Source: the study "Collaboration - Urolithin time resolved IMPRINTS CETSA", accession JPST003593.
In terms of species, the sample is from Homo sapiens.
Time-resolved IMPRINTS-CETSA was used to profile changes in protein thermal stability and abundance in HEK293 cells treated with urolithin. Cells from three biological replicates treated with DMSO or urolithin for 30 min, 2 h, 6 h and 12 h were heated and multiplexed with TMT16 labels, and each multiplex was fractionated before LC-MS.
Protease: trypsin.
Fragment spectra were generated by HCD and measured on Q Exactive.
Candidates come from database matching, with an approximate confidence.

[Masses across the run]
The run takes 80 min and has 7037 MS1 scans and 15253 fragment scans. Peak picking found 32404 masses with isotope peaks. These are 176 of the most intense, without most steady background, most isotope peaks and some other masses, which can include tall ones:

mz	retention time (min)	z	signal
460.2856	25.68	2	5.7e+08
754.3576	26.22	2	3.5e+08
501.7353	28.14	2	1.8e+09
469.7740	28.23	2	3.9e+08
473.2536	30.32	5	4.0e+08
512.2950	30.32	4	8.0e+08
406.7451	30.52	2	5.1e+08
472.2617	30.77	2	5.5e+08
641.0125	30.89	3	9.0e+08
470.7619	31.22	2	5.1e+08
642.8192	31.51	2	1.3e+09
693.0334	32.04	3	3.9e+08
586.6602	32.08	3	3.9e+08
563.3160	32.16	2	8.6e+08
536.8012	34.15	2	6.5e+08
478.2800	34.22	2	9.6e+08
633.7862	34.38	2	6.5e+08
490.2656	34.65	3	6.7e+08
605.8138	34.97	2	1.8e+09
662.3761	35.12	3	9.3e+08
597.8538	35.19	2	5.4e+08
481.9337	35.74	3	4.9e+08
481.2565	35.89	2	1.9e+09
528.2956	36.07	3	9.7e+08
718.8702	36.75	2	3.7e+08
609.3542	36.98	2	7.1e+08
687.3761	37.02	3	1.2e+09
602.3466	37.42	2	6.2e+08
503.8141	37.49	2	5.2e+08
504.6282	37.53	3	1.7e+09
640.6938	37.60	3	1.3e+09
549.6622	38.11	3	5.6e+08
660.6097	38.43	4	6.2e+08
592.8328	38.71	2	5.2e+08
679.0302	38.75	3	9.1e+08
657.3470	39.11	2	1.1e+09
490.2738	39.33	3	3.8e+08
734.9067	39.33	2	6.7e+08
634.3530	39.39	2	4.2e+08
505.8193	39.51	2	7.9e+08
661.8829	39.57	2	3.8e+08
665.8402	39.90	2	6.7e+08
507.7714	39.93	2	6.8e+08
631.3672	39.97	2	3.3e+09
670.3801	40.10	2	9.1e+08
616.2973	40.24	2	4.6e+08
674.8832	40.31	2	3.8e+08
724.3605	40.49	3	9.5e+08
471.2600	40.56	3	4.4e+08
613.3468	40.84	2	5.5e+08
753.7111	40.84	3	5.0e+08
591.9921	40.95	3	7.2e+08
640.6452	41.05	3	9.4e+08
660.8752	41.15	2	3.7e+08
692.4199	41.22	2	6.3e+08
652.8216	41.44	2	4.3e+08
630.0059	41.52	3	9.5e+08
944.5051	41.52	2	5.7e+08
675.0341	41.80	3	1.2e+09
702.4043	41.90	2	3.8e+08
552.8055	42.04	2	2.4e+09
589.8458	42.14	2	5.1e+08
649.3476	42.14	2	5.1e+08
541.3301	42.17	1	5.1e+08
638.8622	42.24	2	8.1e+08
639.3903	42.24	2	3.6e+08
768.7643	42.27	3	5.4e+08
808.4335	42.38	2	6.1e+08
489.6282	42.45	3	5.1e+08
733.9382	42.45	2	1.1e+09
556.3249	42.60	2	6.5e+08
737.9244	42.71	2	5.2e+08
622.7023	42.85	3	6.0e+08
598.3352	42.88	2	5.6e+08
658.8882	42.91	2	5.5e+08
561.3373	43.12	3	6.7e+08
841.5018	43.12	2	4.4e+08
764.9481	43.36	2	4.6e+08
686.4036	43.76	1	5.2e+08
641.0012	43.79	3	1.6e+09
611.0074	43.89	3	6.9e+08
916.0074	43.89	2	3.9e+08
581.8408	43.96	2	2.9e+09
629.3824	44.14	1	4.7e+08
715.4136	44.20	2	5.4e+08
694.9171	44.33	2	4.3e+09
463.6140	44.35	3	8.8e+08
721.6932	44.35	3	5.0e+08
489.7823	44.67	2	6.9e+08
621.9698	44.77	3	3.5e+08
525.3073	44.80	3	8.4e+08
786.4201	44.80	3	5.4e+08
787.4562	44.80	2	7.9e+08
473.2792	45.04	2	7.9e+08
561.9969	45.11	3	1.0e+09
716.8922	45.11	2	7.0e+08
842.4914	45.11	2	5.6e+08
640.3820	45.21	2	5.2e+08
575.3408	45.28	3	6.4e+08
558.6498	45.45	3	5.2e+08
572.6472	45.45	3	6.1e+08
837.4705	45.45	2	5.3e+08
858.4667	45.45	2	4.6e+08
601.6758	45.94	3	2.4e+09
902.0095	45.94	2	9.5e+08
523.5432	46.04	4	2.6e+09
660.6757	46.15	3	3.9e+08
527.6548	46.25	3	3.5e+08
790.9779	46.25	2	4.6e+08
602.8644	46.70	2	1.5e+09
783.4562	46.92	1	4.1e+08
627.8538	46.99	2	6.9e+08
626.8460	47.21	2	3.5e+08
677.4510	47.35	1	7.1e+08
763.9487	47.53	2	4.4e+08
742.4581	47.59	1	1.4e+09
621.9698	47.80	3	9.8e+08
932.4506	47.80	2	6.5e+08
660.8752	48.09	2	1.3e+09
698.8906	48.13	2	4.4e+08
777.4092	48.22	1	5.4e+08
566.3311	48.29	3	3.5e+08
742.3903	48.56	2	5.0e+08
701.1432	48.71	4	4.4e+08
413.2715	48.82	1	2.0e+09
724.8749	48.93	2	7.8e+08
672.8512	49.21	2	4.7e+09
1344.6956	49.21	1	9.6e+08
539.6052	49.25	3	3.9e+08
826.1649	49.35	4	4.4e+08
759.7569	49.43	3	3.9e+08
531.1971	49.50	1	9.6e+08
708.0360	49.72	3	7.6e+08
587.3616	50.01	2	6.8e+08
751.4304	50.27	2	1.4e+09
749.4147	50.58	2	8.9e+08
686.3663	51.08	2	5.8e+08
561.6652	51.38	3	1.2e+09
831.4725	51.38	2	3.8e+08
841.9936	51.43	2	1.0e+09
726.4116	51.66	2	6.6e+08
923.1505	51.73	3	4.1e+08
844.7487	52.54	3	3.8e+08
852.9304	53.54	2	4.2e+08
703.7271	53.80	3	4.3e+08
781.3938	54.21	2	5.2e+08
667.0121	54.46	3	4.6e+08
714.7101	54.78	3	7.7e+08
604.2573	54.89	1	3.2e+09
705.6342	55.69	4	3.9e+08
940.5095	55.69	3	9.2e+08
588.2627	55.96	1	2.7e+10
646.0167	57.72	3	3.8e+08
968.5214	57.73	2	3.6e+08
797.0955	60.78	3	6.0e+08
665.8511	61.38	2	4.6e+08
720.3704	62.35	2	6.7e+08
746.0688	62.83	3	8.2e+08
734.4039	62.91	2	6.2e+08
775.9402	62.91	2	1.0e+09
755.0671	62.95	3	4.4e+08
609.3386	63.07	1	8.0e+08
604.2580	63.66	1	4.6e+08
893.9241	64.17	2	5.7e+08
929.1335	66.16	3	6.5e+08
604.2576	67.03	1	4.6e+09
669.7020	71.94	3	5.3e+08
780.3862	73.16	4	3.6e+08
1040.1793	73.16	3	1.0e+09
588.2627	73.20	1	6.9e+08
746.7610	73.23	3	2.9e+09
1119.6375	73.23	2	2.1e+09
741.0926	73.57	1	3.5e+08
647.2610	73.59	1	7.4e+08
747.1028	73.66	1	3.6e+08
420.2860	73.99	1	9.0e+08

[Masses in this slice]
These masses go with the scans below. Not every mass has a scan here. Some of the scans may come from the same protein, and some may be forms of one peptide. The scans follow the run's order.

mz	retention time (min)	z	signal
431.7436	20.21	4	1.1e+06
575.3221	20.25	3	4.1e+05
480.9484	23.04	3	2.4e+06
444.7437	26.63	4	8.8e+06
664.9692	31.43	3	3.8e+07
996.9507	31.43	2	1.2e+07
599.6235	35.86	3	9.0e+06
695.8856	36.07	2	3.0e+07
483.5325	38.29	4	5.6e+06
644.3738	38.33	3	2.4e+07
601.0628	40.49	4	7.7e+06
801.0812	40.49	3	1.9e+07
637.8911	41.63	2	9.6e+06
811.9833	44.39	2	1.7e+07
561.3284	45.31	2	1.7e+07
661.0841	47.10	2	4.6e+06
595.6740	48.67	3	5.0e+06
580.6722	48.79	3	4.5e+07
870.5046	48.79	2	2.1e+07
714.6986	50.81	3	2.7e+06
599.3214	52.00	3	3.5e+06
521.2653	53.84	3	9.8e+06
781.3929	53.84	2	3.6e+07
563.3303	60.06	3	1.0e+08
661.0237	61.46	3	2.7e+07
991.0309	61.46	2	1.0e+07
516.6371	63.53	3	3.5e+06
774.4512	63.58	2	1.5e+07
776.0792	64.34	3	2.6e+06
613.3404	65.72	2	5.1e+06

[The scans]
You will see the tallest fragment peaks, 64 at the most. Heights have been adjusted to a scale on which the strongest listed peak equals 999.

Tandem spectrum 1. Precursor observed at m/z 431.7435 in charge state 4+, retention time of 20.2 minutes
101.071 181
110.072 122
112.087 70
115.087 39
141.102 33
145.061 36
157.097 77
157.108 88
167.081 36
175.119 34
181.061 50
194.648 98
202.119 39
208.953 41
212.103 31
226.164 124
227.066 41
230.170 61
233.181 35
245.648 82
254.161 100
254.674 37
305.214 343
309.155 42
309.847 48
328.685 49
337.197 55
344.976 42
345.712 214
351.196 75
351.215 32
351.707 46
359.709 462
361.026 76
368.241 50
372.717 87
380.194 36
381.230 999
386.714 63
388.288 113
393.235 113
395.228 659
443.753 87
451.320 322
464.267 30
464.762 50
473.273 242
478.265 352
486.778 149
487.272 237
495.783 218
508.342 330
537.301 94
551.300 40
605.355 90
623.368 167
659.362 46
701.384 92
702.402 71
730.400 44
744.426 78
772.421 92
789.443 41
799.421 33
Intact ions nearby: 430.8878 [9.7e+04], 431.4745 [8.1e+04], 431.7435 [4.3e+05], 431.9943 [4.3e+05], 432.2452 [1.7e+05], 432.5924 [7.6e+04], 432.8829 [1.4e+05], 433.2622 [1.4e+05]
Annotation: 395.228 b7(2+) | 359.709 b6(2+) | 478.265 b9-H2O(2+) | 305.214 tag ion | 508.342 y2 | 451.320 y1 | 487.272 b9(2+) | 101.071 immonium Q | 623.368 y3 | 226.164 y1(2+) | 393.235 b3-NH3 | 254.161 b2 | 701.384 b6-NH3 | 772.421 b7-NH3 | 605.355 y3-H2O | 443.753 b8(2+) | 245.648 b4-NH3(2+) | 351.196 b6-NH3(2+) | 112.087 immonium R-NH3 | 386.714 b7-NH3(2+) | 309.155 internal PPN | 789.443 b7 | 551.300 b10(2+) | 254.674 y2(2+) | 380.194 internal PPNA | 351.215 internal PRP | 212.103 internal PN
What it could be:
1. RPRPPNAPSQDGK[TMTpro] (secure)
Protein: Y-box-binding protein 3 (YBX3, P16989)

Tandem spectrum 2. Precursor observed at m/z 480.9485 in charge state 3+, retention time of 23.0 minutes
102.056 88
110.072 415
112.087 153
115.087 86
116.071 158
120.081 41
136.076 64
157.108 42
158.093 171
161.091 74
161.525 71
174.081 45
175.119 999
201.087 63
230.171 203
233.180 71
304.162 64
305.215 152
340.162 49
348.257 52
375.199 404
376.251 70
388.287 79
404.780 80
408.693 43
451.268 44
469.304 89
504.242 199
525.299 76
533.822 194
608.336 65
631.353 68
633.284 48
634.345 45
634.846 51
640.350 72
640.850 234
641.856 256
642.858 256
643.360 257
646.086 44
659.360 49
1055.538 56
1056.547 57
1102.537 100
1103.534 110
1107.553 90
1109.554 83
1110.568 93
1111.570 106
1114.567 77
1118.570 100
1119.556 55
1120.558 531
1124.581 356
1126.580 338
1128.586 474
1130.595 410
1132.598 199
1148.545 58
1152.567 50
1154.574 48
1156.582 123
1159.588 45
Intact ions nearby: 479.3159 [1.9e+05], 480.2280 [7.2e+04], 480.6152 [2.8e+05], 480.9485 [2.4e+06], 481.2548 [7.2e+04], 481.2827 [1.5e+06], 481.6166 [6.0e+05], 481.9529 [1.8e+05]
Annotation: 175.119 y1 | 375.199 y3 | 504.242 y4 | 533.822 b4(2+) | 158.093 y1-NH3 | 112.087 immonium R-NH3 | 305.215 tag ion | 469.304 b3(2+) | 102.056 immonium E | 404.780 b2(2+) | 376.251 b1 | 304.162 y2 | 348.257 a1 | 633.284 y5 | 157.108 y1-H2O
What it could be:
1. [TMTpro]-AK[TMTpro]EEAER (probable)

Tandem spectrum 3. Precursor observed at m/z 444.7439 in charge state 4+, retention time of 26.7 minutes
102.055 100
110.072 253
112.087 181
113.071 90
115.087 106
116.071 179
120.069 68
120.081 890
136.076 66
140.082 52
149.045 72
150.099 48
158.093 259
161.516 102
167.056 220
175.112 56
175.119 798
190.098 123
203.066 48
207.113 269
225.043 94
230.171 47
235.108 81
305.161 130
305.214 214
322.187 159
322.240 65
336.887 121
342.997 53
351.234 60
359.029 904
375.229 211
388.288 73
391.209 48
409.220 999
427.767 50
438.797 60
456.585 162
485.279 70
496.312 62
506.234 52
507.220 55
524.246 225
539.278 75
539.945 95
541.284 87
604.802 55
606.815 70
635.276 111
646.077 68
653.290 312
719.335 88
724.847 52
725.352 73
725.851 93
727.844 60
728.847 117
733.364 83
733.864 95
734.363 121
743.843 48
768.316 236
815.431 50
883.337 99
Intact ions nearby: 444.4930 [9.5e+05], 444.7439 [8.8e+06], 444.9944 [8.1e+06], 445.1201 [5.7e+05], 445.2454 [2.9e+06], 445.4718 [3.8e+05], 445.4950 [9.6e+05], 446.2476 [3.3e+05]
Annotation: 409.220 y3 | 120.081 immonium F | 175.119 y1 | 653.290 y5 | 207.113 internal SF-CO | 158.093 y1-NH3 | 768.316 y6 | 524.246 y4 | 305.214 tag ion | 375.229 b4(3+) | 112.087 immonium R-NH3 | 456.585 b6(3+) | 322.187 y2 | 305.161 y2-NH3 | 336.887 b3(3+) | 635.276 y5-H2O | 102.055 immonium E | 883.337 y7 | 235.108 internal SF | 496.312 b3-NH3(2+) | 438.797 b2-NH3(2+) | 507.220 y4-NH3 | 506.234 y4-H2O | 391.209 y3-H2O | 203.066 internal DS
What it could be:
1. [TMTpro]-RK[TMTpro]DDEDSFR (secure)
Protein: 5'-3' exoribonuclease 2 (XRN2, Q9H0D6)

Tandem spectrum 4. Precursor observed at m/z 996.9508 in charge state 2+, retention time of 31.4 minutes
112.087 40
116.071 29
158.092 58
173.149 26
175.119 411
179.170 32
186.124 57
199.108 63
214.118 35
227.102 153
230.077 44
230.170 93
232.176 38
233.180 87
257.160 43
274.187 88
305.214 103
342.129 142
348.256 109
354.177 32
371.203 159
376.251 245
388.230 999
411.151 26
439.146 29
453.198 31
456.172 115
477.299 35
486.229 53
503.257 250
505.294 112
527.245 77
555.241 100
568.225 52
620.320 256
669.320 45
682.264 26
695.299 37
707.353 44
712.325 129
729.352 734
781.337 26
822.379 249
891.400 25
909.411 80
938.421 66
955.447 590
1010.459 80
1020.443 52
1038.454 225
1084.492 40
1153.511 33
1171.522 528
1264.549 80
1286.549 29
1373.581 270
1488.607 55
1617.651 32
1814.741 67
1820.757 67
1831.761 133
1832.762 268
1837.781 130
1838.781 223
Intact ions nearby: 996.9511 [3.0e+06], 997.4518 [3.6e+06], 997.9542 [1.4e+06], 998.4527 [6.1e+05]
Annotation: 388.230 y3 | 729.352 y6 | 955.447 y8 | 1171.522 y10 | 175.119 y1 | 1373.581 y12 | 620.320 b3 | 503.257 y4 | 822.379 b5 | 376.251 b1 | 1038.454 b7 | 371.203 y3-NH3 | 227.102 internal EP | 342.129 internal PED | 712.325 y6-NH3 | 456.172 internal PEDN | 505.294 b2 | 348.256 a1 | 305.214 tag ion | 555.241 internal PEDNV | 274.187 y2 | 1264.549 b9 | 909.411 b6 | 1010.459 a7 | 938.421 y8-NH3 | 199.108 internal EP-CO | 158.092 y1-NH3 | 186.124 internal NV-CO | 1488.607 y13 | 486.229 y4-NH3 | 1020.443 b7-H2O | 568.225 internal PEPED | 230.077 internal DN | 707.353 b4 | 257.160 y2-NH3 | 1084.492 y9 | 112.087 immonium R-NH3 | 477.299 a2 | 214.118 internal NV | 1153.511 y10-H2O | 1617.651 y14 | 453.198 internal EPEP | 1286.549 y11 | 682.264 internal PEPEDN | 891.400 b6-H2O
What it could be:
1. [TMTpro]-AEDSDSEPEPEDNVR (secure)
Protein: 5'-3' exoribonuclease 2 (XRN2, Q9H0D6)

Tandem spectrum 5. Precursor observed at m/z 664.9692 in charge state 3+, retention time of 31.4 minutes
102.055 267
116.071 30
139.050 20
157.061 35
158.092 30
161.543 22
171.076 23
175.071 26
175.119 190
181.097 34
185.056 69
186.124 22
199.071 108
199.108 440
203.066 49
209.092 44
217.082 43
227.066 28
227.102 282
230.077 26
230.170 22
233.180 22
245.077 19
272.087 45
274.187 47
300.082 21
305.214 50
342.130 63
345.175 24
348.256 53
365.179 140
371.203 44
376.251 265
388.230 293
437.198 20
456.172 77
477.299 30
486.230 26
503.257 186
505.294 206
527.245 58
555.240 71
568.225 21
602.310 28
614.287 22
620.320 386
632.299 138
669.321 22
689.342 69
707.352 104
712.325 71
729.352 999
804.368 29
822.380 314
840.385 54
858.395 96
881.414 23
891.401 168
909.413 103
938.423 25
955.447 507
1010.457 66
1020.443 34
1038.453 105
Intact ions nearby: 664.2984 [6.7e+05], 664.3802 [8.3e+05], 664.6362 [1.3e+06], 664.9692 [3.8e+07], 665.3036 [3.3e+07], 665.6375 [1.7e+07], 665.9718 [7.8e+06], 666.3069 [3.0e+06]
Same neutral mass as scan 4, in a different charge state and at about the same time. Shared peaks include scan 4's b6, b7, y1, y2, y3, y4, y6 and y8.
Annotation: 729.352 y6 | 955.447 y8 | 199.108 internal EP-CO | 620.320 b3 | 822.380 b5 | 388.230 y3 | 227.102 internal EP | 102.055 immonium E | 376.251 b1 | 505.294 b2 | 175.119 y1 | 503.257 y4 | 891.401 b6-H2O | 365.179 y6(2+) | 632.299 y5 | 199.071 internal SE-H2O | 1038.453 b7 | 707.352 b4 | 909.413 b6 | 858.395 y7 | 456.172 internal PEDN | 555.240 internal PEDNV | 712.325 y6-NH3 | 689.342 b4-H2O | 185.056 internal DS-H2O | 1010.457 a7 | 342.130 internal PED | 840.385 y7-H2O | 348.256 a1 | 305.214 tag ion | 203.066 internal DS | 274.187 y2 | 209.092 internal EP-H2O | 371.203 y3-NH3 | 217.082 internal SE | 1020.443 b7-H2O | 158.092 y1-NH3 | 477.299 a2 | 804.368 b5-H2O | 227.066 internal ED-H2O | 602.310 b3-H2O | 175.071 internal DS-CO | 230.077 internal DN | 486.230 y4-NH3 | 938.423 y8-NH3 | 881.414 a6 | 614.287 y5-H2O | 568.225 internal PEPED | 245.077 internal ED
What it could be:
1. [TMTpro]-AEDSDSEPEPEDNVR (secure)
Protein: 5'-3' exoribonuclease 2 (XRN2, Q9H0D6)

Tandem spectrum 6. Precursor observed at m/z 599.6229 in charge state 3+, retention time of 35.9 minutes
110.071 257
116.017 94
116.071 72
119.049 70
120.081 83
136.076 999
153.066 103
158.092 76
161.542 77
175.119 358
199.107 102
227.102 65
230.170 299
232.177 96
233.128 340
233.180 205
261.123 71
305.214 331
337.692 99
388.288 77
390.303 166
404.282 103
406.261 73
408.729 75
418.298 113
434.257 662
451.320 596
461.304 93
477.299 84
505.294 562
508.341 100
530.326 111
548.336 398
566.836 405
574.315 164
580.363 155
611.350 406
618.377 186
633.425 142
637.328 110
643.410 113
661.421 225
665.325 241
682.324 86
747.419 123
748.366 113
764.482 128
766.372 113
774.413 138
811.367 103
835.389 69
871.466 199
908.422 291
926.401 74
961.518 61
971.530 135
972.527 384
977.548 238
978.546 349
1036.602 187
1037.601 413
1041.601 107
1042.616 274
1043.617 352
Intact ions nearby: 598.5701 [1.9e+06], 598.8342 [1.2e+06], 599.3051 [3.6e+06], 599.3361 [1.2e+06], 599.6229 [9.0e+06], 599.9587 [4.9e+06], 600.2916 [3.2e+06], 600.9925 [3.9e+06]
Annotation: 136.076 immonium Y | 434.257 b1 | 451.320 y1 | 505.294 b2 | 611.350 y2 | 305.214 tag ion | 665.325 b3 | 871.466 y4 | 774.413 y3 | 766.372 b4 | 748.366 b4-H2O | 637.328 a3 | 477.299 a2 | 926.401 b5 | 406.261 a1
What it could be:
1. [TMTpro]-EAC[Carbamidomethyl]TC[Carbamidomethyl]PYC[Carbamidomethyl]K[TMTpro] (secure)
Protein: Transcription factor Sp1 (SP1, P08047)

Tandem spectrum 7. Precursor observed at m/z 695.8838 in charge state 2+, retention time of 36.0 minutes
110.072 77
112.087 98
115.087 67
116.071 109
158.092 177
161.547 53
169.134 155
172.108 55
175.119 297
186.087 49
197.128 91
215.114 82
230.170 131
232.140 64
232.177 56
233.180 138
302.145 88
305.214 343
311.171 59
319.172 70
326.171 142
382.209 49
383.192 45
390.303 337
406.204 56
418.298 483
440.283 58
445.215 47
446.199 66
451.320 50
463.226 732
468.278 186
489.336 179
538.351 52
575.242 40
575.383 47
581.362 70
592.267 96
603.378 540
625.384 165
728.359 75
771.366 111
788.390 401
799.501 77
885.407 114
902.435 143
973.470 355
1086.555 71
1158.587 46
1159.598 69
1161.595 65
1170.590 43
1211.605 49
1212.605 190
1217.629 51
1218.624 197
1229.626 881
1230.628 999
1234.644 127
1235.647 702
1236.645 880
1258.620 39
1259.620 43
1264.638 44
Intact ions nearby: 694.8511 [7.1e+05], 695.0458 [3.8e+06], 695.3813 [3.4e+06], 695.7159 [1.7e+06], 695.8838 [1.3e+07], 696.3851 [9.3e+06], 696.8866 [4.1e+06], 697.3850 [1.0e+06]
Annotation: 463.226 y5 | 603.378 b3 | 418.298 b1 | 788.390 y8 | 973.470 y10 | 305.214 tag ion | 390.303 a1 | 175.119 y1 | 489.336 b2 | 158.092 y1-NH3 | 169.134 internal PV-CO | 902.435 y9 | 326.171 internal PVE | 885.407 y9-NH3 | 771.366 y8-NH3 | 112.087 immonium R-NH3 | 592.267 y6 | 197.128 internal PV | 302.145 y3-NH3 | 215.114 y2-NH3 | 799.501 b5 | 319.172 y3 | 446.199 y5-NH3 | 232.140 y2 | 311.171 internal NPV | 406.204 y4 | 186.087 internal AN | 382.209 internal ANPV | 575.383 a3 | 445.215 y5-H2O | 383.192 internal PVEG | 575.242 y6-NH3
What it could be:
1. [TMTpro]-IANPVEGSSGR (secure)
Protein: Poly(rC)-binding protein 1 (PCBP1, Q15365)

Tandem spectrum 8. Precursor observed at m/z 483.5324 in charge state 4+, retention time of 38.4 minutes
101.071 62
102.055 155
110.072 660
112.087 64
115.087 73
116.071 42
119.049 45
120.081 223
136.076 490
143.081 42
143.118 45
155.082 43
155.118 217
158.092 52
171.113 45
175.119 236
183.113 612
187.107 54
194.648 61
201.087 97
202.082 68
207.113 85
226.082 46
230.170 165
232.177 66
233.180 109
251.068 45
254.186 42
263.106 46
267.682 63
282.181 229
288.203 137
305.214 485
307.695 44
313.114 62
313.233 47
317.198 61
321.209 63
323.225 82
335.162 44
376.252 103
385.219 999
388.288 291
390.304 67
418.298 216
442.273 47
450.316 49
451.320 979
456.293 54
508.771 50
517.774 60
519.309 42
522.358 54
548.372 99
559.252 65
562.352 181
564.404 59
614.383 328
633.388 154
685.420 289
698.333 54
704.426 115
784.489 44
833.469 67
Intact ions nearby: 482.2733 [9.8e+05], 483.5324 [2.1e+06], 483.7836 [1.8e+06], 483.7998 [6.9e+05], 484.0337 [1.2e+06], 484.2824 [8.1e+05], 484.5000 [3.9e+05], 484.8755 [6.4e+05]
Annotation: 451.320 y1 | 136.076 immonium Y | 305.214 tag ion | 614.383 y2 | 685.420 y3 | 562.352 b2 | 102.055 immonium E | 633.388 b3 | 704.426 b4 | 833.469 b5 | 317.198 b3(2+) | 517.774 b7(2+) | 508.771 b7-H2O(2+) | 784.489 y4 | 307.695 y2(2+)
What it could be:
1. K[TMTpro]EAAENSLVAYK[TMTpro] (probable)
Protein: 14-3-3 protein epsilon (YWHAE, P62258)

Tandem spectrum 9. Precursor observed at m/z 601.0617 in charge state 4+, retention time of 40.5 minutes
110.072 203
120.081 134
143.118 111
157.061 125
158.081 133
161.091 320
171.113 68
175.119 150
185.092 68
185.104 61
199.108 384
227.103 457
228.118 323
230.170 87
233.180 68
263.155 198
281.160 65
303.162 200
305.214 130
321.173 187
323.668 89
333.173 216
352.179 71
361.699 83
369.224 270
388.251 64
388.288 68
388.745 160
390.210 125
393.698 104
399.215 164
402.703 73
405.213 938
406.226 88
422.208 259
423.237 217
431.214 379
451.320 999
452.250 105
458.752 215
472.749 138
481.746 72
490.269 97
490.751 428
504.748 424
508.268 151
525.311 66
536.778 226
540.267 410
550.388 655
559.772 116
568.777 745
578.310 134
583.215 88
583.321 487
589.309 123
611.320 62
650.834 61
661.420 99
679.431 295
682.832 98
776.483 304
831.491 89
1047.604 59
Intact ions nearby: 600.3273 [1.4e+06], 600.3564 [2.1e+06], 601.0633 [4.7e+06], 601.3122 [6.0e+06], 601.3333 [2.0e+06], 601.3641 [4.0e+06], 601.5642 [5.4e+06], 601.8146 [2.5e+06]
Annotation: 451.320 y1 | 568.777 b9(2+) | 550.388 y2 | 227.103 internal PE | 504.748 b7(2+) | 540.267 b8(2+) | 199.108 internal PE-CO | 431.214 b6(2+) | 776.483 y4 | 679.431 y3 | 422.208 b6-H2O(2+) | 110.072 immonium H | 388.745 y4(2+) | 120.081 immonium F | 305.214 tag ion | 589.309 b2 | 559.772 b9-H2O(2+) | 143.118 internal GI-CO | 452.250 b1 | 393.698 b5-H2O(2+) | 661.420 y3-H2O | 682.832 b11(2+) | 323.668 b3(2+) | 402.703 b5(2+) | 352.179 b4(2+) | 185.092 internal SP | 171.113 internal GI | 525.311 b2-CH4SO
What it could be:
1. [TMTpro]-M[Oxidation]HGGTGFAGIDSSSPEVK[TMTpro] (secure)
Protein: Poly(rC)-binding protein 1 (PCBP1, Q15365)

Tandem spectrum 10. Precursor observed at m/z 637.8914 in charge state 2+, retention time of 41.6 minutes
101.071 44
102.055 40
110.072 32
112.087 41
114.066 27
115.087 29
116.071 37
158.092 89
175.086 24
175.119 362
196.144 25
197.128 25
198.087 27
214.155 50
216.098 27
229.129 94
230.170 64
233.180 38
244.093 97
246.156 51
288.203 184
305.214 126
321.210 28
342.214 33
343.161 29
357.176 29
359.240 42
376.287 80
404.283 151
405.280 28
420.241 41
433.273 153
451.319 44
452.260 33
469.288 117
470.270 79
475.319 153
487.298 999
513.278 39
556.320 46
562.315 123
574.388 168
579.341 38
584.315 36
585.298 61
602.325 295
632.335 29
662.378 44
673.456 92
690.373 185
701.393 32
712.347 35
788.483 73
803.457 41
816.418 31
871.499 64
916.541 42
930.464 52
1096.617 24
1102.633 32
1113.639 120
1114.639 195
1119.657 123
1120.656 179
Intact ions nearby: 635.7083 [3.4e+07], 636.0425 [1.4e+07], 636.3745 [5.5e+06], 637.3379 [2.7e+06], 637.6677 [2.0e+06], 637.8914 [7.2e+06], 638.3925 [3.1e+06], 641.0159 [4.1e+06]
Annotation: 487.298 y4 | 175.119 y1 | 602.325 y5 | 574.388 b3 | 475.319 b2 | 404.283 b1 | 305.214 tag ion | 469.288 y4-H2O | 244.093 internal N[Deamidated]Q | 229.129 y2-NH3 | 673.456 b4 | 158.092 y1-NH3 | 376.287 a1 | 470.270 y4-NH3 | 788.483 b5 | 871.499 y8 | 585.298 y5-NH3 | 246.156 y2 | 101.071 immonium Q | 359.240 y3 | 916.541 b6 | 112.087 immonium R-NH3 | 342.214 y3-NH3 | 701.393 y6 | 357.176 internal N[Deamidated]QI | 343.161 internal VN[Deamidated]Q | 216.098 internal N[Deamidated]Q-CO
What it could be:
1. [TMTpro]-VAVVN[Deamidated]QIAR (secure)
Protein: Spectrin beta chain, non-erythrocytic 1 (SPTBN1, Q01082)

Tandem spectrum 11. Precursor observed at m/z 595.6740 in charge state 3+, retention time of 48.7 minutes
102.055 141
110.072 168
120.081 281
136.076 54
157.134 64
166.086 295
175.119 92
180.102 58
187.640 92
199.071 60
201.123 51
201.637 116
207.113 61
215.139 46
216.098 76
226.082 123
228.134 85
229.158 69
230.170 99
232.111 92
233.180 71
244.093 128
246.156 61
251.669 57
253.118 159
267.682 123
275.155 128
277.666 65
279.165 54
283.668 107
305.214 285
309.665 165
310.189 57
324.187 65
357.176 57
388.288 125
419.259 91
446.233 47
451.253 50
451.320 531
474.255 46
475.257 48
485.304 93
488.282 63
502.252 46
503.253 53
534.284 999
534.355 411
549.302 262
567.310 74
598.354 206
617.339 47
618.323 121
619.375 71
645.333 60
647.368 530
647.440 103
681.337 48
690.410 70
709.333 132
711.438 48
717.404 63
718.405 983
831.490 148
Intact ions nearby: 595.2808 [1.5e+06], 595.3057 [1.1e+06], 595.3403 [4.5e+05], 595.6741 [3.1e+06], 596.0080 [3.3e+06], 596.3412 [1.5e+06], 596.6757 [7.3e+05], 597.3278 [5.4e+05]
Annotation: 534.284 b2 | 718.405 b4 | 451.320 y1 | 647.368 b3 | 534.355 y2-CH4SO | 305.214 tag ion | 598.354 y2 | 831.490 b5 | 102.055 immonium E | 647.440 y3-CH4SO | 419.259 b1 | 619.375 a3 | 690.410 a4 | 357.176 internal INE | 711.438 y3
What it could be:
1. [TMTpro]-NDIAINELM[Oxidation]K[TMTpro] (secure)
Protein: 26S proteasome non-ATPase regulatory subunit 7 (PSMD7, P51665)

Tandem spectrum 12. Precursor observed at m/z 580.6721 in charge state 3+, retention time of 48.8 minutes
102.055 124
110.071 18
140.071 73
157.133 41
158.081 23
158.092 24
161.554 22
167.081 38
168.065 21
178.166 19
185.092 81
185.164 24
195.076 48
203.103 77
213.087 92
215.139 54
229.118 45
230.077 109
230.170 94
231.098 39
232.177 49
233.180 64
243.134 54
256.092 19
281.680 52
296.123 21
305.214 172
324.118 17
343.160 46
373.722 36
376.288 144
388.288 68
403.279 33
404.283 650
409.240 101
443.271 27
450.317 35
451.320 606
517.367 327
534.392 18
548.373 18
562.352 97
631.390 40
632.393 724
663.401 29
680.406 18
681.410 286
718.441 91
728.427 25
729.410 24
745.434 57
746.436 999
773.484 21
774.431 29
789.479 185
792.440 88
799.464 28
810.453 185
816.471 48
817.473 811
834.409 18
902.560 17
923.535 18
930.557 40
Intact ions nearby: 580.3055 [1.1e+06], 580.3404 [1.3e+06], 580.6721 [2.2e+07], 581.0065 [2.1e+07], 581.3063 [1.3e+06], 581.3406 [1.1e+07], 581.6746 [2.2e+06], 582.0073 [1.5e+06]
Annotation: 746.436 b4 | 817.473 b5 | 632.393 b3 | 404.283 b1 | 451.320 y1 | 517.367 b2 | 681.410 y3 | 789.479 a5 | 810.453 y4 | 305.214 tag ion | 376.288 a1 | 102.055 immonium E | 230.077 internal DN | 562.352 y2-H2O | 213.087 internal ET-H2O | 718.441 a4 | 792.440 y4-H2O | 203.103 internal ET-CO | 215.139 internal IE-CO | 243.134 internal IE | 281.680 y2-H2O(2+) | 343.160 internal LDN | 229.118 internal LD | 930.557 b6 | 231.098 internal ET | 663.401 y3-H2O | 799.464 b5-H2O | 728.427 b4-H2O | 729.410 b4-NH3 | 923.535 y5 | 902.560 a6
What it could be:
1. [TMTpro]-VLDNAIETEK[TMTpro] (secure)
Protein: Spectrin beta chain, non-erythrocytic 1 (SPTBN1, Q01082)

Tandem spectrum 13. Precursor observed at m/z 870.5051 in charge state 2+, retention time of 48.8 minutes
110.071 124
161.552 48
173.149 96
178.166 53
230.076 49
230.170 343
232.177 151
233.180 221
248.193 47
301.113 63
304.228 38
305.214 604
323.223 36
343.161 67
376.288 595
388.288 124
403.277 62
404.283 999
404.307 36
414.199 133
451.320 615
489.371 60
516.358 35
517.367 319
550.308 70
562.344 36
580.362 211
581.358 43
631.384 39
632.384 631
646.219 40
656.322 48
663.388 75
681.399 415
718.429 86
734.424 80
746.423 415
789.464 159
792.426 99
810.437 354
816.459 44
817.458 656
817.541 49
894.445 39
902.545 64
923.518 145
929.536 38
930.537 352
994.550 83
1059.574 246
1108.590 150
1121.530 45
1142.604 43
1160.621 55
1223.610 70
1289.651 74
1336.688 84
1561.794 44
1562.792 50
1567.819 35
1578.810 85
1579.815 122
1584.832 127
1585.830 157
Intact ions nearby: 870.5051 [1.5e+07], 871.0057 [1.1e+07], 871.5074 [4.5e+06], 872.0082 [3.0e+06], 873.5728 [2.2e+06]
The same neutral mass as scan 12, in a different charge state and at about the same time. Recurring here: scan 12's b3, b4, b5, b6, y1, y3, y4 and y5.
Annotation: 404.283 b1 | 817.458 b5 | 632.384 b3 | 451.320 y1 | 376.288 a1 | 681.399 y3 | 746.423 b4 | 810.437 y4 | 930.537 b6 | 517.367 b2 | 1059.574 b7 | 580.362 y2 | 789.464 a5 | 1108.590 y7 | 923.518 y5 | 792.426 y4-H2O | 718.429 a4 | 1336.688 y9 | 994.550 y6 | 663.388 y3-H2O | 1289.651 b9 | 1223.610 y8 | 902.545 a6 | 489.371 a2 | 1160.621 b8 | 1142.604 b8-H2O | 562.344 y2-H2O
What it could be:
1. [TMTpro]-VLDNAIETEK[TMTpro] (secure)
Protein: Spectrin beta chain, non-erythrocytic 1 (SPTBN1, Q01082)

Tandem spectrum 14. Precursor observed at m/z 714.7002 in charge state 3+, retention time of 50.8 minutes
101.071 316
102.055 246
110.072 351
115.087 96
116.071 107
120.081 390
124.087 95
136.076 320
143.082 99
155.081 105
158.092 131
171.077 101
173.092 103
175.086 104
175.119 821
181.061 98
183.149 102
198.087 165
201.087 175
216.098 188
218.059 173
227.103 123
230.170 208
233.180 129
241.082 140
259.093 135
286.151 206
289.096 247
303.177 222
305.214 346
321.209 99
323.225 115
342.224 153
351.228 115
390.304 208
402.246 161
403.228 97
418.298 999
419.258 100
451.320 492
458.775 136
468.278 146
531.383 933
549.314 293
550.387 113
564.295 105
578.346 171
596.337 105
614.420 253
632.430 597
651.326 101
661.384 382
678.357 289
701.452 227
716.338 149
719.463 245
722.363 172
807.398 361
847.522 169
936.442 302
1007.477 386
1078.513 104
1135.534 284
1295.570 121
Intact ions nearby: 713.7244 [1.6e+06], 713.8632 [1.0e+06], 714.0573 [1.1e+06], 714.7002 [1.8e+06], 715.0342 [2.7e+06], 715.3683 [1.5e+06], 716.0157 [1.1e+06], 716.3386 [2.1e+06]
Annotation: 418.298 b1 | 531.383 b2 | 175.119 y1 | 632.430 b3 | 120.081 immonium F | 1007.477 y8 | 807.398 y6 | 305.214 tag ion | 101.071 immonium Q | 936.442 y7 | 549.314 y4 | 678.357 y5 | 1135.534 y10 | 614.420 b3-H2O | 289.096 internal QC[Carbamidomethyl] | 102.055 immonium E | 719.463 b4 | 701.452 b4-H2O | 303.177 y2 | 390.304 a1 | 286.151 y2-NH3 | 216.098 internal SQ | 201.087 internal AE | 218.059 internal C[Carbamidomethyl]G | 847.522 b5 | 198.087 internal SQ-H2O | 402.246 y3 | 241.082 internal EE-H2O | 259.093 internal EE | 158.092 y1-NH3 | 1295.570 y11 | 1078.513 y9 | 173.092 internal AE-CO | 143.082 internal AA | 115.087 internal AA-CO
What it could be:
1. [TMTpro]-LLTSQC[Carbamidomethyl]GAAEEEFVQR (secure)
Protein: Small ribosomal subunit protein uS9m (MRPS9, P82933)

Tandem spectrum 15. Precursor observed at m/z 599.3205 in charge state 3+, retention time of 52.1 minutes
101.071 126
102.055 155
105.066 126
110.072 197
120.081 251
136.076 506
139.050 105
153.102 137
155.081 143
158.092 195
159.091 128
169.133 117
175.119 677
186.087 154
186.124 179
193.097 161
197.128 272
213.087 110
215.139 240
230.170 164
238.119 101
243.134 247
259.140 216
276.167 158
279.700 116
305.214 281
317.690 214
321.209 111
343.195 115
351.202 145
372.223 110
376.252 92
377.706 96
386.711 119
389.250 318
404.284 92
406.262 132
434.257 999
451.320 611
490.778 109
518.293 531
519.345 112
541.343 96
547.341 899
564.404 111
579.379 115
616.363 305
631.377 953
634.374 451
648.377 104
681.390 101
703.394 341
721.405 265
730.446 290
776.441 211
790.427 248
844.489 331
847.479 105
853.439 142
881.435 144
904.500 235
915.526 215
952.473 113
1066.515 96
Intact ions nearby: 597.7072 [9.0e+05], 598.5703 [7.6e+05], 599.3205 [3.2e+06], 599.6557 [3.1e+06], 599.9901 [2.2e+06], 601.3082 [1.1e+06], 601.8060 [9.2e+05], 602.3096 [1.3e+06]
Annotation: 434.257 b1 | 631.377 y5 | 547.341 b2 | 175.119 y1 | 518.293 y4 | 634.374 b3 | 703.394 b4-H2O | 844.489 y7 | 389.250 y3 | 616.363 b3-H2O | 730.446 y6 | 305.214 tag ion | 197.128 internal LT-H2O | 721.405 b4 | 243.134 internal LE | 215.139 internal LT | 259.140 y2-NH3 | 915.526 y8 | 158.092 y1-NH3 | 186.124 y3-H2O(2+) | 276.167 y2 | 102.055 immonium E | 186.087 internal AN | 881.435 b5 | 853.439 a5 | 406.262 a1 | 952.473 b6 | 519.345 a2 | 372.223 y3-NH3 | 1066.515 b7
What it could be:
1. [TMTpro]-ELSSC[Carbamidomethyl]ANVLELTR (secure)
Protein: Pseudouridylate synthase TRUB1 (TRUB1, Q8WWH5)

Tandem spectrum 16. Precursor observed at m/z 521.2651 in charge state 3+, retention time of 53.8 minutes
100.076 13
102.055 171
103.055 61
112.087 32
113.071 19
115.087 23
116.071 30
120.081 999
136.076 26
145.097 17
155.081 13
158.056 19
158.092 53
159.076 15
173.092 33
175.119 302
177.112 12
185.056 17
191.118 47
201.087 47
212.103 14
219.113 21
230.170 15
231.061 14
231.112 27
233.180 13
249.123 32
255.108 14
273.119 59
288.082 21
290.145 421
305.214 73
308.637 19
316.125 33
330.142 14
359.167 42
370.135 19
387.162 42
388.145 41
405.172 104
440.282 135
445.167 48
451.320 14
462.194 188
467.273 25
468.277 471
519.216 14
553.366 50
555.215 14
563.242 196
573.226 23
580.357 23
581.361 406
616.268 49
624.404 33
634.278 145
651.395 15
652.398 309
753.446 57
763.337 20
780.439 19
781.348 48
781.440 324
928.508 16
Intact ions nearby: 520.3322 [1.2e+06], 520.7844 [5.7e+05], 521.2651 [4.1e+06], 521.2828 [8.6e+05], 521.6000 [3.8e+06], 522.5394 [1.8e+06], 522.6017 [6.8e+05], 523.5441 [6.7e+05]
Annotation: 120.081 immonium F | 468.277 b1 | 290.145 y2 | 581.361 b2 | 781.440 b4 | 652.398 b3 | 175.119 y1 | 563.242 y5 | 462.194 y4 | 102.055 immonium E | 634.278 y6 | 440.282 a1 | 405.172 y3 | 305.214 tag ion | 273.119 y2-NH3 | 753.446 a4 | 158.092 y1-NH3 | 553.366 a2 | 616.268 y6-H2O | 781.348 y7 | 445.167 y4-NH3 | 191.118 internal FA-CO | 201.087 internal AE | 387.162 y3-H2O | 388.145 y3-NH3 | 173.092 internal AT | 624.404 a3 | 112.087 immonium R-NH3 | 136.076 immonium Y | 288.082 internal GN[Deamidated]D | 219.113 internal FA | 763.337 y7-H2O | 308.637 y6-H2O(2+) | 145.097 internal AT-CO | 928.508 b5 | 159.076 internal TG | 231.061 internal N[Deamidated]D | 155.081 internal AT-H2O
What it could be:
1. [TMTpro]-YLAEFATGN[Deamidated]DR (secure)
Protein: 14-3-3 protein epsilon (YWHAE, P62258)

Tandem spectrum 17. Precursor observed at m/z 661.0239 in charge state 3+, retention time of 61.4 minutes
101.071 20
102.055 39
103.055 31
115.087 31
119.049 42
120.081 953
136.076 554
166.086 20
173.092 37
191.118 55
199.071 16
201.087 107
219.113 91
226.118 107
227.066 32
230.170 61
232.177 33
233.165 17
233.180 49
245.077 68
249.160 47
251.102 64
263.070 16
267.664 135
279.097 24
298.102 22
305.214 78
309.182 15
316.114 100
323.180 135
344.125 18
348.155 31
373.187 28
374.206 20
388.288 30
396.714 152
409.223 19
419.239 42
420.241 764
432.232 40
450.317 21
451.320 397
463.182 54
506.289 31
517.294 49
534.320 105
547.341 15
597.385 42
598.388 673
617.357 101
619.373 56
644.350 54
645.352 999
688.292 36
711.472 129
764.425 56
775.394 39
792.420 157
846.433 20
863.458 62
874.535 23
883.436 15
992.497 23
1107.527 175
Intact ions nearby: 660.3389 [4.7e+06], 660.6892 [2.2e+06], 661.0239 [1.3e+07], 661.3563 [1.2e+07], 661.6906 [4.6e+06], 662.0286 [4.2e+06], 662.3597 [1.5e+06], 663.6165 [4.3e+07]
Annotation: 645.352 b3 | 120.081 immonium F | 420.241 b1 | 598.388 y2 | 136.076 immonium Y | 451.320 y1 | 1107.527 b7 | 792.420 b4 | 711.472 y3 | 201.087 internal AE | 226.118 internal PQ | 617.357 a3 | 316.114 internal AED | 219.113 internal FA | 305.214 tag ion | 245.077 internal ED | 251.102 internal DY-CO | 863.458 b5 | 764.425 a4 | 191.118 internal FA-CO | 463.182 internal FAED | 517.294 b2 | 775.394 b4-NH3 | 102.055 immonium E | 173.092 internal AE-CO | 688.292 internal PQFAED | 227.066 internal ED-H2O | 348.155 internal FAE | 373.187 internal PQF | 279.097 internal DY | 874.535 y4 | 992.497 b6 | 298.102 internal AED-H2O | 101.071 immonium Q | 846.433 b5-NH3
What it could be:
1. [TMTpro]-DPQFAEDYIFK[TMTpro] (secure)
Protein: 5'-3' exoribonuclease 2 (XRN2, Q9H0D6)

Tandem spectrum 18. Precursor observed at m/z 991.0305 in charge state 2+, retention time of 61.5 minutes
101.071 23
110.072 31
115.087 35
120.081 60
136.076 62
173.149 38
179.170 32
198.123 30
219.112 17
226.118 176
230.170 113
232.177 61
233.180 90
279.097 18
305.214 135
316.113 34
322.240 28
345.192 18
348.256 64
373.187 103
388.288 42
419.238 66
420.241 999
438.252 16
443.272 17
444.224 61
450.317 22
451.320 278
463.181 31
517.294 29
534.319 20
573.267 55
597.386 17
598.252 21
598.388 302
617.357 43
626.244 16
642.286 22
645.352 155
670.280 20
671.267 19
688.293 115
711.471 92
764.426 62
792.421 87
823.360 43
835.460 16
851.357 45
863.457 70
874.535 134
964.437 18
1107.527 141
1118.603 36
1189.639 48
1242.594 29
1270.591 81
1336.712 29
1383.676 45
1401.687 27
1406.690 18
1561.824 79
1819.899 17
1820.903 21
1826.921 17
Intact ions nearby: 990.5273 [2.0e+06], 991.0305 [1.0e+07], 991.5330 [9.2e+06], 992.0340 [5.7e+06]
The same neutral mass as scan 17, at another charge and at about the same time. Recurring here: scan 17's b3, b4, b5, b7, y1, y2, y3 and y4.
Annotation: 420.241 b1 | 598.388 y2 | 451.320 y1 | 226.118 internal PQ | 645.352 b3 | 1107.527 b7 | 305.214 tag ion | 874.535 y4 | 688.293 internal PQFAED | 373.187 internal PQF | 711.471 y3 | 792.421 b4 | 1270.591 b8 | 1561.824 y10 | 863.457 b5 | 136.076 immonium Y | 764.426 a4 | 444.224 internal PQFA | 120.081 immonium F | 573.267 internal PQFAE | 1189.639 y7 | 1383.676 b9 | 617.357 a3 | 1118.603 y6 | 316.113 internal AED | 463.181 internal FAED | 198.123 internal PQ-CO | 1336.712 y8 | 1242.594 a8 | 517.294 b2 | 101.071 immonium Q | 279.097 internal DY | 219.112 internal FA | 835.460 a5
What it could be:
1. [TMTpro]-DPQFAEDYIFK[TMTpro] (secure)
Protein: 5'-3' exoribonuclease 2 (XRN2, Q9H0D6)

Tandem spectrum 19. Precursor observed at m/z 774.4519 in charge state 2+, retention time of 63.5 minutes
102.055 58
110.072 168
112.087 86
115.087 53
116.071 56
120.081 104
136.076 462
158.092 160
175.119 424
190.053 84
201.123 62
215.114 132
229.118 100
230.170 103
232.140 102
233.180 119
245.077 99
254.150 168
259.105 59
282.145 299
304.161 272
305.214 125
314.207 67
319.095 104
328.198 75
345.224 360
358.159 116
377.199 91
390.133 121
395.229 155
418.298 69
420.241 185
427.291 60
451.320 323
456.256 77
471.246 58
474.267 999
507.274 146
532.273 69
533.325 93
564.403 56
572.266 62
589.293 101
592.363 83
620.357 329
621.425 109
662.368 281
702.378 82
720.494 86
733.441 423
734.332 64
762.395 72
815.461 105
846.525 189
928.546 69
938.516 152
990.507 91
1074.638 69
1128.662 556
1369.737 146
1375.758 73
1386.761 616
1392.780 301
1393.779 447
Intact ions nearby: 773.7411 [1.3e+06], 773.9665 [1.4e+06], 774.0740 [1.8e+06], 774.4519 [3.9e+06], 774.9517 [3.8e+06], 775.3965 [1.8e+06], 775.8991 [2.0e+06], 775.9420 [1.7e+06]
Annotation: 474.267 y4 | 1128.662 y10 | 175.119 y1 | 733.441 b4 | 345.224 y3 | 620.357 b3 | 846.525 b5 | 420.241 b1 | 158.092 y1-NH3 | 507.274 b2 | 215.114 y2-NH3 | 305.214 tag ion | 358.159 internal IDE | 815.461 y7 | 232.140 y2 | 589.293 y5 | 229.118 internal ID | 245.077 internal DE | 112.087 immonium R-NH3 | 592.363 a3 | 702.378 y6 | 456.256 y4-H2O | 328.198 y3-NH3 | 1074.638 b7 | 928.546 y8 | 314.207 internal SLI | 572.266 y5-NH3 | 201.123 internal SL | 427.291 internal SLII | 102.055 immonium E | 471.246 internal IIDE
What it could be:
1. [TMTpro]-DSLIIIDELGR (secure)
Protein: DNA mismatch repair protein Msh2 (MSH2, P43246)

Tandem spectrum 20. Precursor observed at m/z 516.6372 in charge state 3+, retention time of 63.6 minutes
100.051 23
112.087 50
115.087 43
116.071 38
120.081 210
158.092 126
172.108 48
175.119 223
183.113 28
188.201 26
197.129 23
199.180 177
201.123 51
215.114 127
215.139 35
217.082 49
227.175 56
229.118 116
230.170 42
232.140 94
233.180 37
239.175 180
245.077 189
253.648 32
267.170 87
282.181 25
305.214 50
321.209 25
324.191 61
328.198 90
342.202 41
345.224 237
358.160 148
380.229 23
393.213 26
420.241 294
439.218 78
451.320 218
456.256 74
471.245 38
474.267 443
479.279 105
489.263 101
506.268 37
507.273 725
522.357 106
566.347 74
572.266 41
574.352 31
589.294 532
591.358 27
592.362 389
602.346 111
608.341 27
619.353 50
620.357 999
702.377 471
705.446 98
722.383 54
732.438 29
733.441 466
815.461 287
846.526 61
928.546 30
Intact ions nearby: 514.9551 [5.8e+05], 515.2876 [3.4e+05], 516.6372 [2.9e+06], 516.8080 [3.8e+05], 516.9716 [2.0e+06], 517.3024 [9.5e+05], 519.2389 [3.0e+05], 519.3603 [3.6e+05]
Same neutral mass as scan 19, in a different charge state and at about the same time. Recurring here: scan 19's y1, y2, y3, y4, y5, y6, y7 and y8.
Annotation: 620.357 b3 | 507.273 b2 | 589.294 y5 | 702.377 y6 | 733.441 b4 | 474.267 y4 | 592.362 a3 | 420.241 b1 | 815.461 y7 | 345.224 y3 | 175.119 y1 | 245.077 internal DE | 199.180 internal LI-CO | 358.160 internal IDE | 215.114 y2-NH3 | 158.092 y1-NH3 | 229.118 internal ID | 602.346 b3-H2O | 479.279 a2 | 489.263 b2-H2O | 705.446 a4 | 232.140 y2 | 328.198 y3-NH3 | 456.256 y4-H2O | 846.526 b5 | 227.175 internal LI | 201.123 internal SL | 305.214 tag ion | 112.087 immonium R-NH3 | 217.082 internal DE-CO | 572.266 y5-NH3 | 342.202 internal IID | 471.245 internal IIDE | 928.546 y8 | 183.113 internal SL-H2O
What it could be:
1. [TMTpro]-DSLIIIDELGR (secure)
Protein: DNA mismatch repair protein Msh2 (MSH2, P43246)

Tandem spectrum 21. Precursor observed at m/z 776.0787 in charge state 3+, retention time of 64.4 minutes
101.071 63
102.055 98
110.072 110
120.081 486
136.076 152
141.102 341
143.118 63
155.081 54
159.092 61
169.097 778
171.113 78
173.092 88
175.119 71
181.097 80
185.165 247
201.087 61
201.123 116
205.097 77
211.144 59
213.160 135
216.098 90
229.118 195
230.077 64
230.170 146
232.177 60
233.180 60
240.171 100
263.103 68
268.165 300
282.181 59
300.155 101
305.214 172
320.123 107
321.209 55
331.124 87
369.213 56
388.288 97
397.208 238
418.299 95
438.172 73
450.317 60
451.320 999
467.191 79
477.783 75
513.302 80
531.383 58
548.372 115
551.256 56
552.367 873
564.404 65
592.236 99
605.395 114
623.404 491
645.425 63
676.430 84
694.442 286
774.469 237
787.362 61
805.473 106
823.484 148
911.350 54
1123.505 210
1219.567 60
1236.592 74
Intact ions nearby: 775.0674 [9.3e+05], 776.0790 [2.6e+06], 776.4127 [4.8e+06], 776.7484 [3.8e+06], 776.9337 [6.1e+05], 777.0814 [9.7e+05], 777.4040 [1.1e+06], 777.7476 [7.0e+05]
Annotation: 451.320 y1 | 552.367 y2 | 169.097 internal PA | 623.404 y3 | 120.081 immonium F | 141.102 internal PA-CO | 268.165 internal PAV | 694.442 y4 | 185.165 a2 | 397.208 internal DLPA | 1123.505 b10 | 229.118 internal DL | 305.214 tag ion | 823.484 y5 | 213.160 b2 | 201.123 internal DL-CO | 605.395 y3-H2O | 320.123 internal GFD | 805.473 y5-H2O | 300.155 internal AVE | 102.055 immonium E | 216.098 internal SQ | 173.092 internal AT | 331.124 internal SQD | 676.430 y4-H2O | 467.191 internal FGFD | 171.113 internal AV | 205.097 internal FG | 1236.592 b11 | 263.103 internal FD | 230.077 internal DN | 101.071 immonium Q | 143.118 internal AV-CO | 201.087 internal EA | 787.362 b7-NH3 | 1219.567 b11-NH3 | 211.144 internal LP | 282.181 b3-H2O | 155.081 internal AT-H2O
What it could be:
1. LVSQDNFGFDLPAVEAATK[TMTpro] (probable)
Protein: Spectrin beta chain, non-erythrocytic 1 (SPTBN1, Q01082)

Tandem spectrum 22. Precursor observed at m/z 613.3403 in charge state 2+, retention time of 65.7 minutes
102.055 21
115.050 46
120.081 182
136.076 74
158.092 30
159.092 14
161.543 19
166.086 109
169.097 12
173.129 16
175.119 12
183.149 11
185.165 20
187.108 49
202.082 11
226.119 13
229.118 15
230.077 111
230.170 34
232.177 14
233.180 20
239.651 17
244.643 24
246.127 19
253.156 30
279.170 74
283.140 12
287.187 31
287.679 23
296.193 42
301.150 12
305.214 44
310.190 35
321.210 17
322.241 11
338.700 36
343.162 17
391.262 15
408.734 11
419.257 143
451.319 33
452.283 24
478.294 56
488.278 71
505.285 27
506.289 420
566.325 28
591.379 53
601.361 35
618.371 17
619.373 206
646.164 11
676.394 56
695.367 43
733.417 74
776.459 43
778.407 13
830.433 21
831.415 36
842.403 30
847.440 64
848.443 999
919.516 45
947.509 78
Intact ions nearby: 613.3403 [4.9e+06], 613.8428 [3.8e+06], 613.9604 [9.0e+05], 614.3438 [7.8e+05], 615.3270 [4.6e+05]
Annotation: 848.443 b6 | 506.289 b2 | 619.373 b3 | 120.081 immonium F | 419.257 b1 | 230.077 internal GGD | 166.086 y1 | 947.509 b7 | 733.417 b5 | 279.170 y2 | 488.278 b2-H2O | 676.394 b4 | 478.294 a2 | 591.379 a3 | 115.050 internal GG | 919.516 a7 | 305.214 tag ion | 831.415 b6-NH3 | 601.361 b3-H2O | 830.433 b6-H2O | 343.162 internal LGGD | 391.262 a1
What it could be:
1. [TMTpro]-NSLGGDVLF (secure)
Protein: 5'-3' exoribonuclease 2 (XRN2, Q9H0D6)

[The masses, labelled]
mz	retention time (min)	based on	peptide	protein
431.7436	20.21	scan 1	RPRPPNAPSQDGK[TMTpro]	YBX3
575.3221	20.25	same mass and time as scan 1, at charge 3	RPRPPNAPSQDGK[TMTpro]	YBX3
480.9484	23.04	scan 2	[TMTpro]-AK[TMTpro]EEAER	-
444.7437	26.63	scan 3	[TMTpro]-RK[TMTpro]DDEDSFR	XRN2
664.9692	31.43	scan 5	[TMTpro]-AEDSDSEPEPEDNVR	XRN2
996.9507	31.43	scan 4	[TMTpro]-AEDSDSEPEPEDNVR	XRN2
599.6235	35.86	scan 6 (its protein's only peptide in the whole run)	[TMTpro]-EAC[Carbamidomethyl]TC[Carbamidomethyl]PYC[Carbamidomethyl]K[TMTpro]	SP1 (rests on one peptide)
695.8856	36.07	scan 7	[TMTpro]-IANPVEGSSGR	PCBP1
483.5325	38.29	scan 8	K[TMTpro]EAAENSLVAYK[TMTpro]	YWHAE
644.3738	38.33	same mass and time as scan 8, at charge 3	K[TMTpro]EAAENSLVAYK[TMTpro]	YWHAE
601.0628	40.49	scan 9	[TMTpro]-M[Oxidation]HGGTGFAGIDSSSPEVK[TMTpro]	PCBP1
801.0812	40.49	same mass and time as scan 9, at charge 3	[TMTpro]-M[Oxidation]HGGTGFAGIDSSSPEVK[TMTpro]	PCBP1
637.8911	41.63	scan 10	[TMTpro]-VAVVN[Deamidated]QIAR	SPTBN1
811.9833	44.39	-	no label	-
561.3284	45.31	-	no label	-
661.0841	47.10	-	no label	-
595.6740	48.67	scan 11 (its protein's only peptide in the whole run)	[TMTpro]-NDIAINELM[Oxidation]K[TMTpro]	PSMD7 (rests on one peptide)
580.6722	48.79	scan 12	[TMTpro]-VLDNAIETEK[TMTpro]	SPTBN1
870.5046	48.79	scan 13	[TMTpro]-VLDNAIETEK[TMTpro]	SPTBN1
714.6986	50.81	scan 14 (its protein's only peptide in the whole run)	[TMTpro]-LLTSQC[Carbamidomethyl]GAAEEEFVQR	MRPS9 (rests on one peptide)
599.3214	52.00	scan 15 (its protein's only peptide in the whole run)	[TMTpro]-ELSSC[Carbamidomethyl]ANVLELTR	TRUB1 (rests on one peptide)
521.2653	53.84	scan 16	[TMTpro]-YLAEFATGN[Deamidated]DR	YWHAE
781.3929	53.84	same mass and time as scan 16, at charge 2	[TMTpro]-YLAEFATGN[Deamidated]DR	YWHAE
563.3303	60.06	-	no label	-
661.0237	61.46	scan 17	[TMTpro]-DPQFAEDYIFK[TMTpro]	XRN2
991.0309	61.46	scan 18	[TMTpro]-DPQFAEDYIFK[TMTpro]	XRN2
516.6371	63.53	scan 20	[TMTpro]-DSLIIIDELGR	MSH2
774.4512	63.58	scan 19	[TMTpro]-DSLIIIDELGR	MSH2
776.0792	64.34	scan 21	LVSQDNFGFDLPAVEAATK[TMTpro]	SPTBN1
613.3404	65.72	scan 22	[TMTpro]-NSLGGDVLF	XRN2

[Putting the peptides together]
- Scans 3, 4, 5, 17, 18 and 22: 4 peptides of 5'-3' exoribonuclease 2 (XRN2, Q9H0D6). These scans cover residues 407-415, 496-510, 677-685 and 757-767 of its 950 residues.
- Scans 7 and 9: 2 peptides of Poly(rC)-binding protein 1 (PCBP1, Q15365). These scans cover residues 251-268 and 315-325 of its 356 residues.
- Scans 8 and 16: 2 peptides of 14-3-3 protein epsilon (YWHAE, P62258). These scans cover residues 131-153 of its 255 residues.
- Scans 10, 12, 13 and 21: 3 peptides of Spectrin beta chain, non-erythrocytic 1 (SPTBN1, Q01082). These scans cover residues 293-302, 444-462 and 905-913 of its 2364 residues.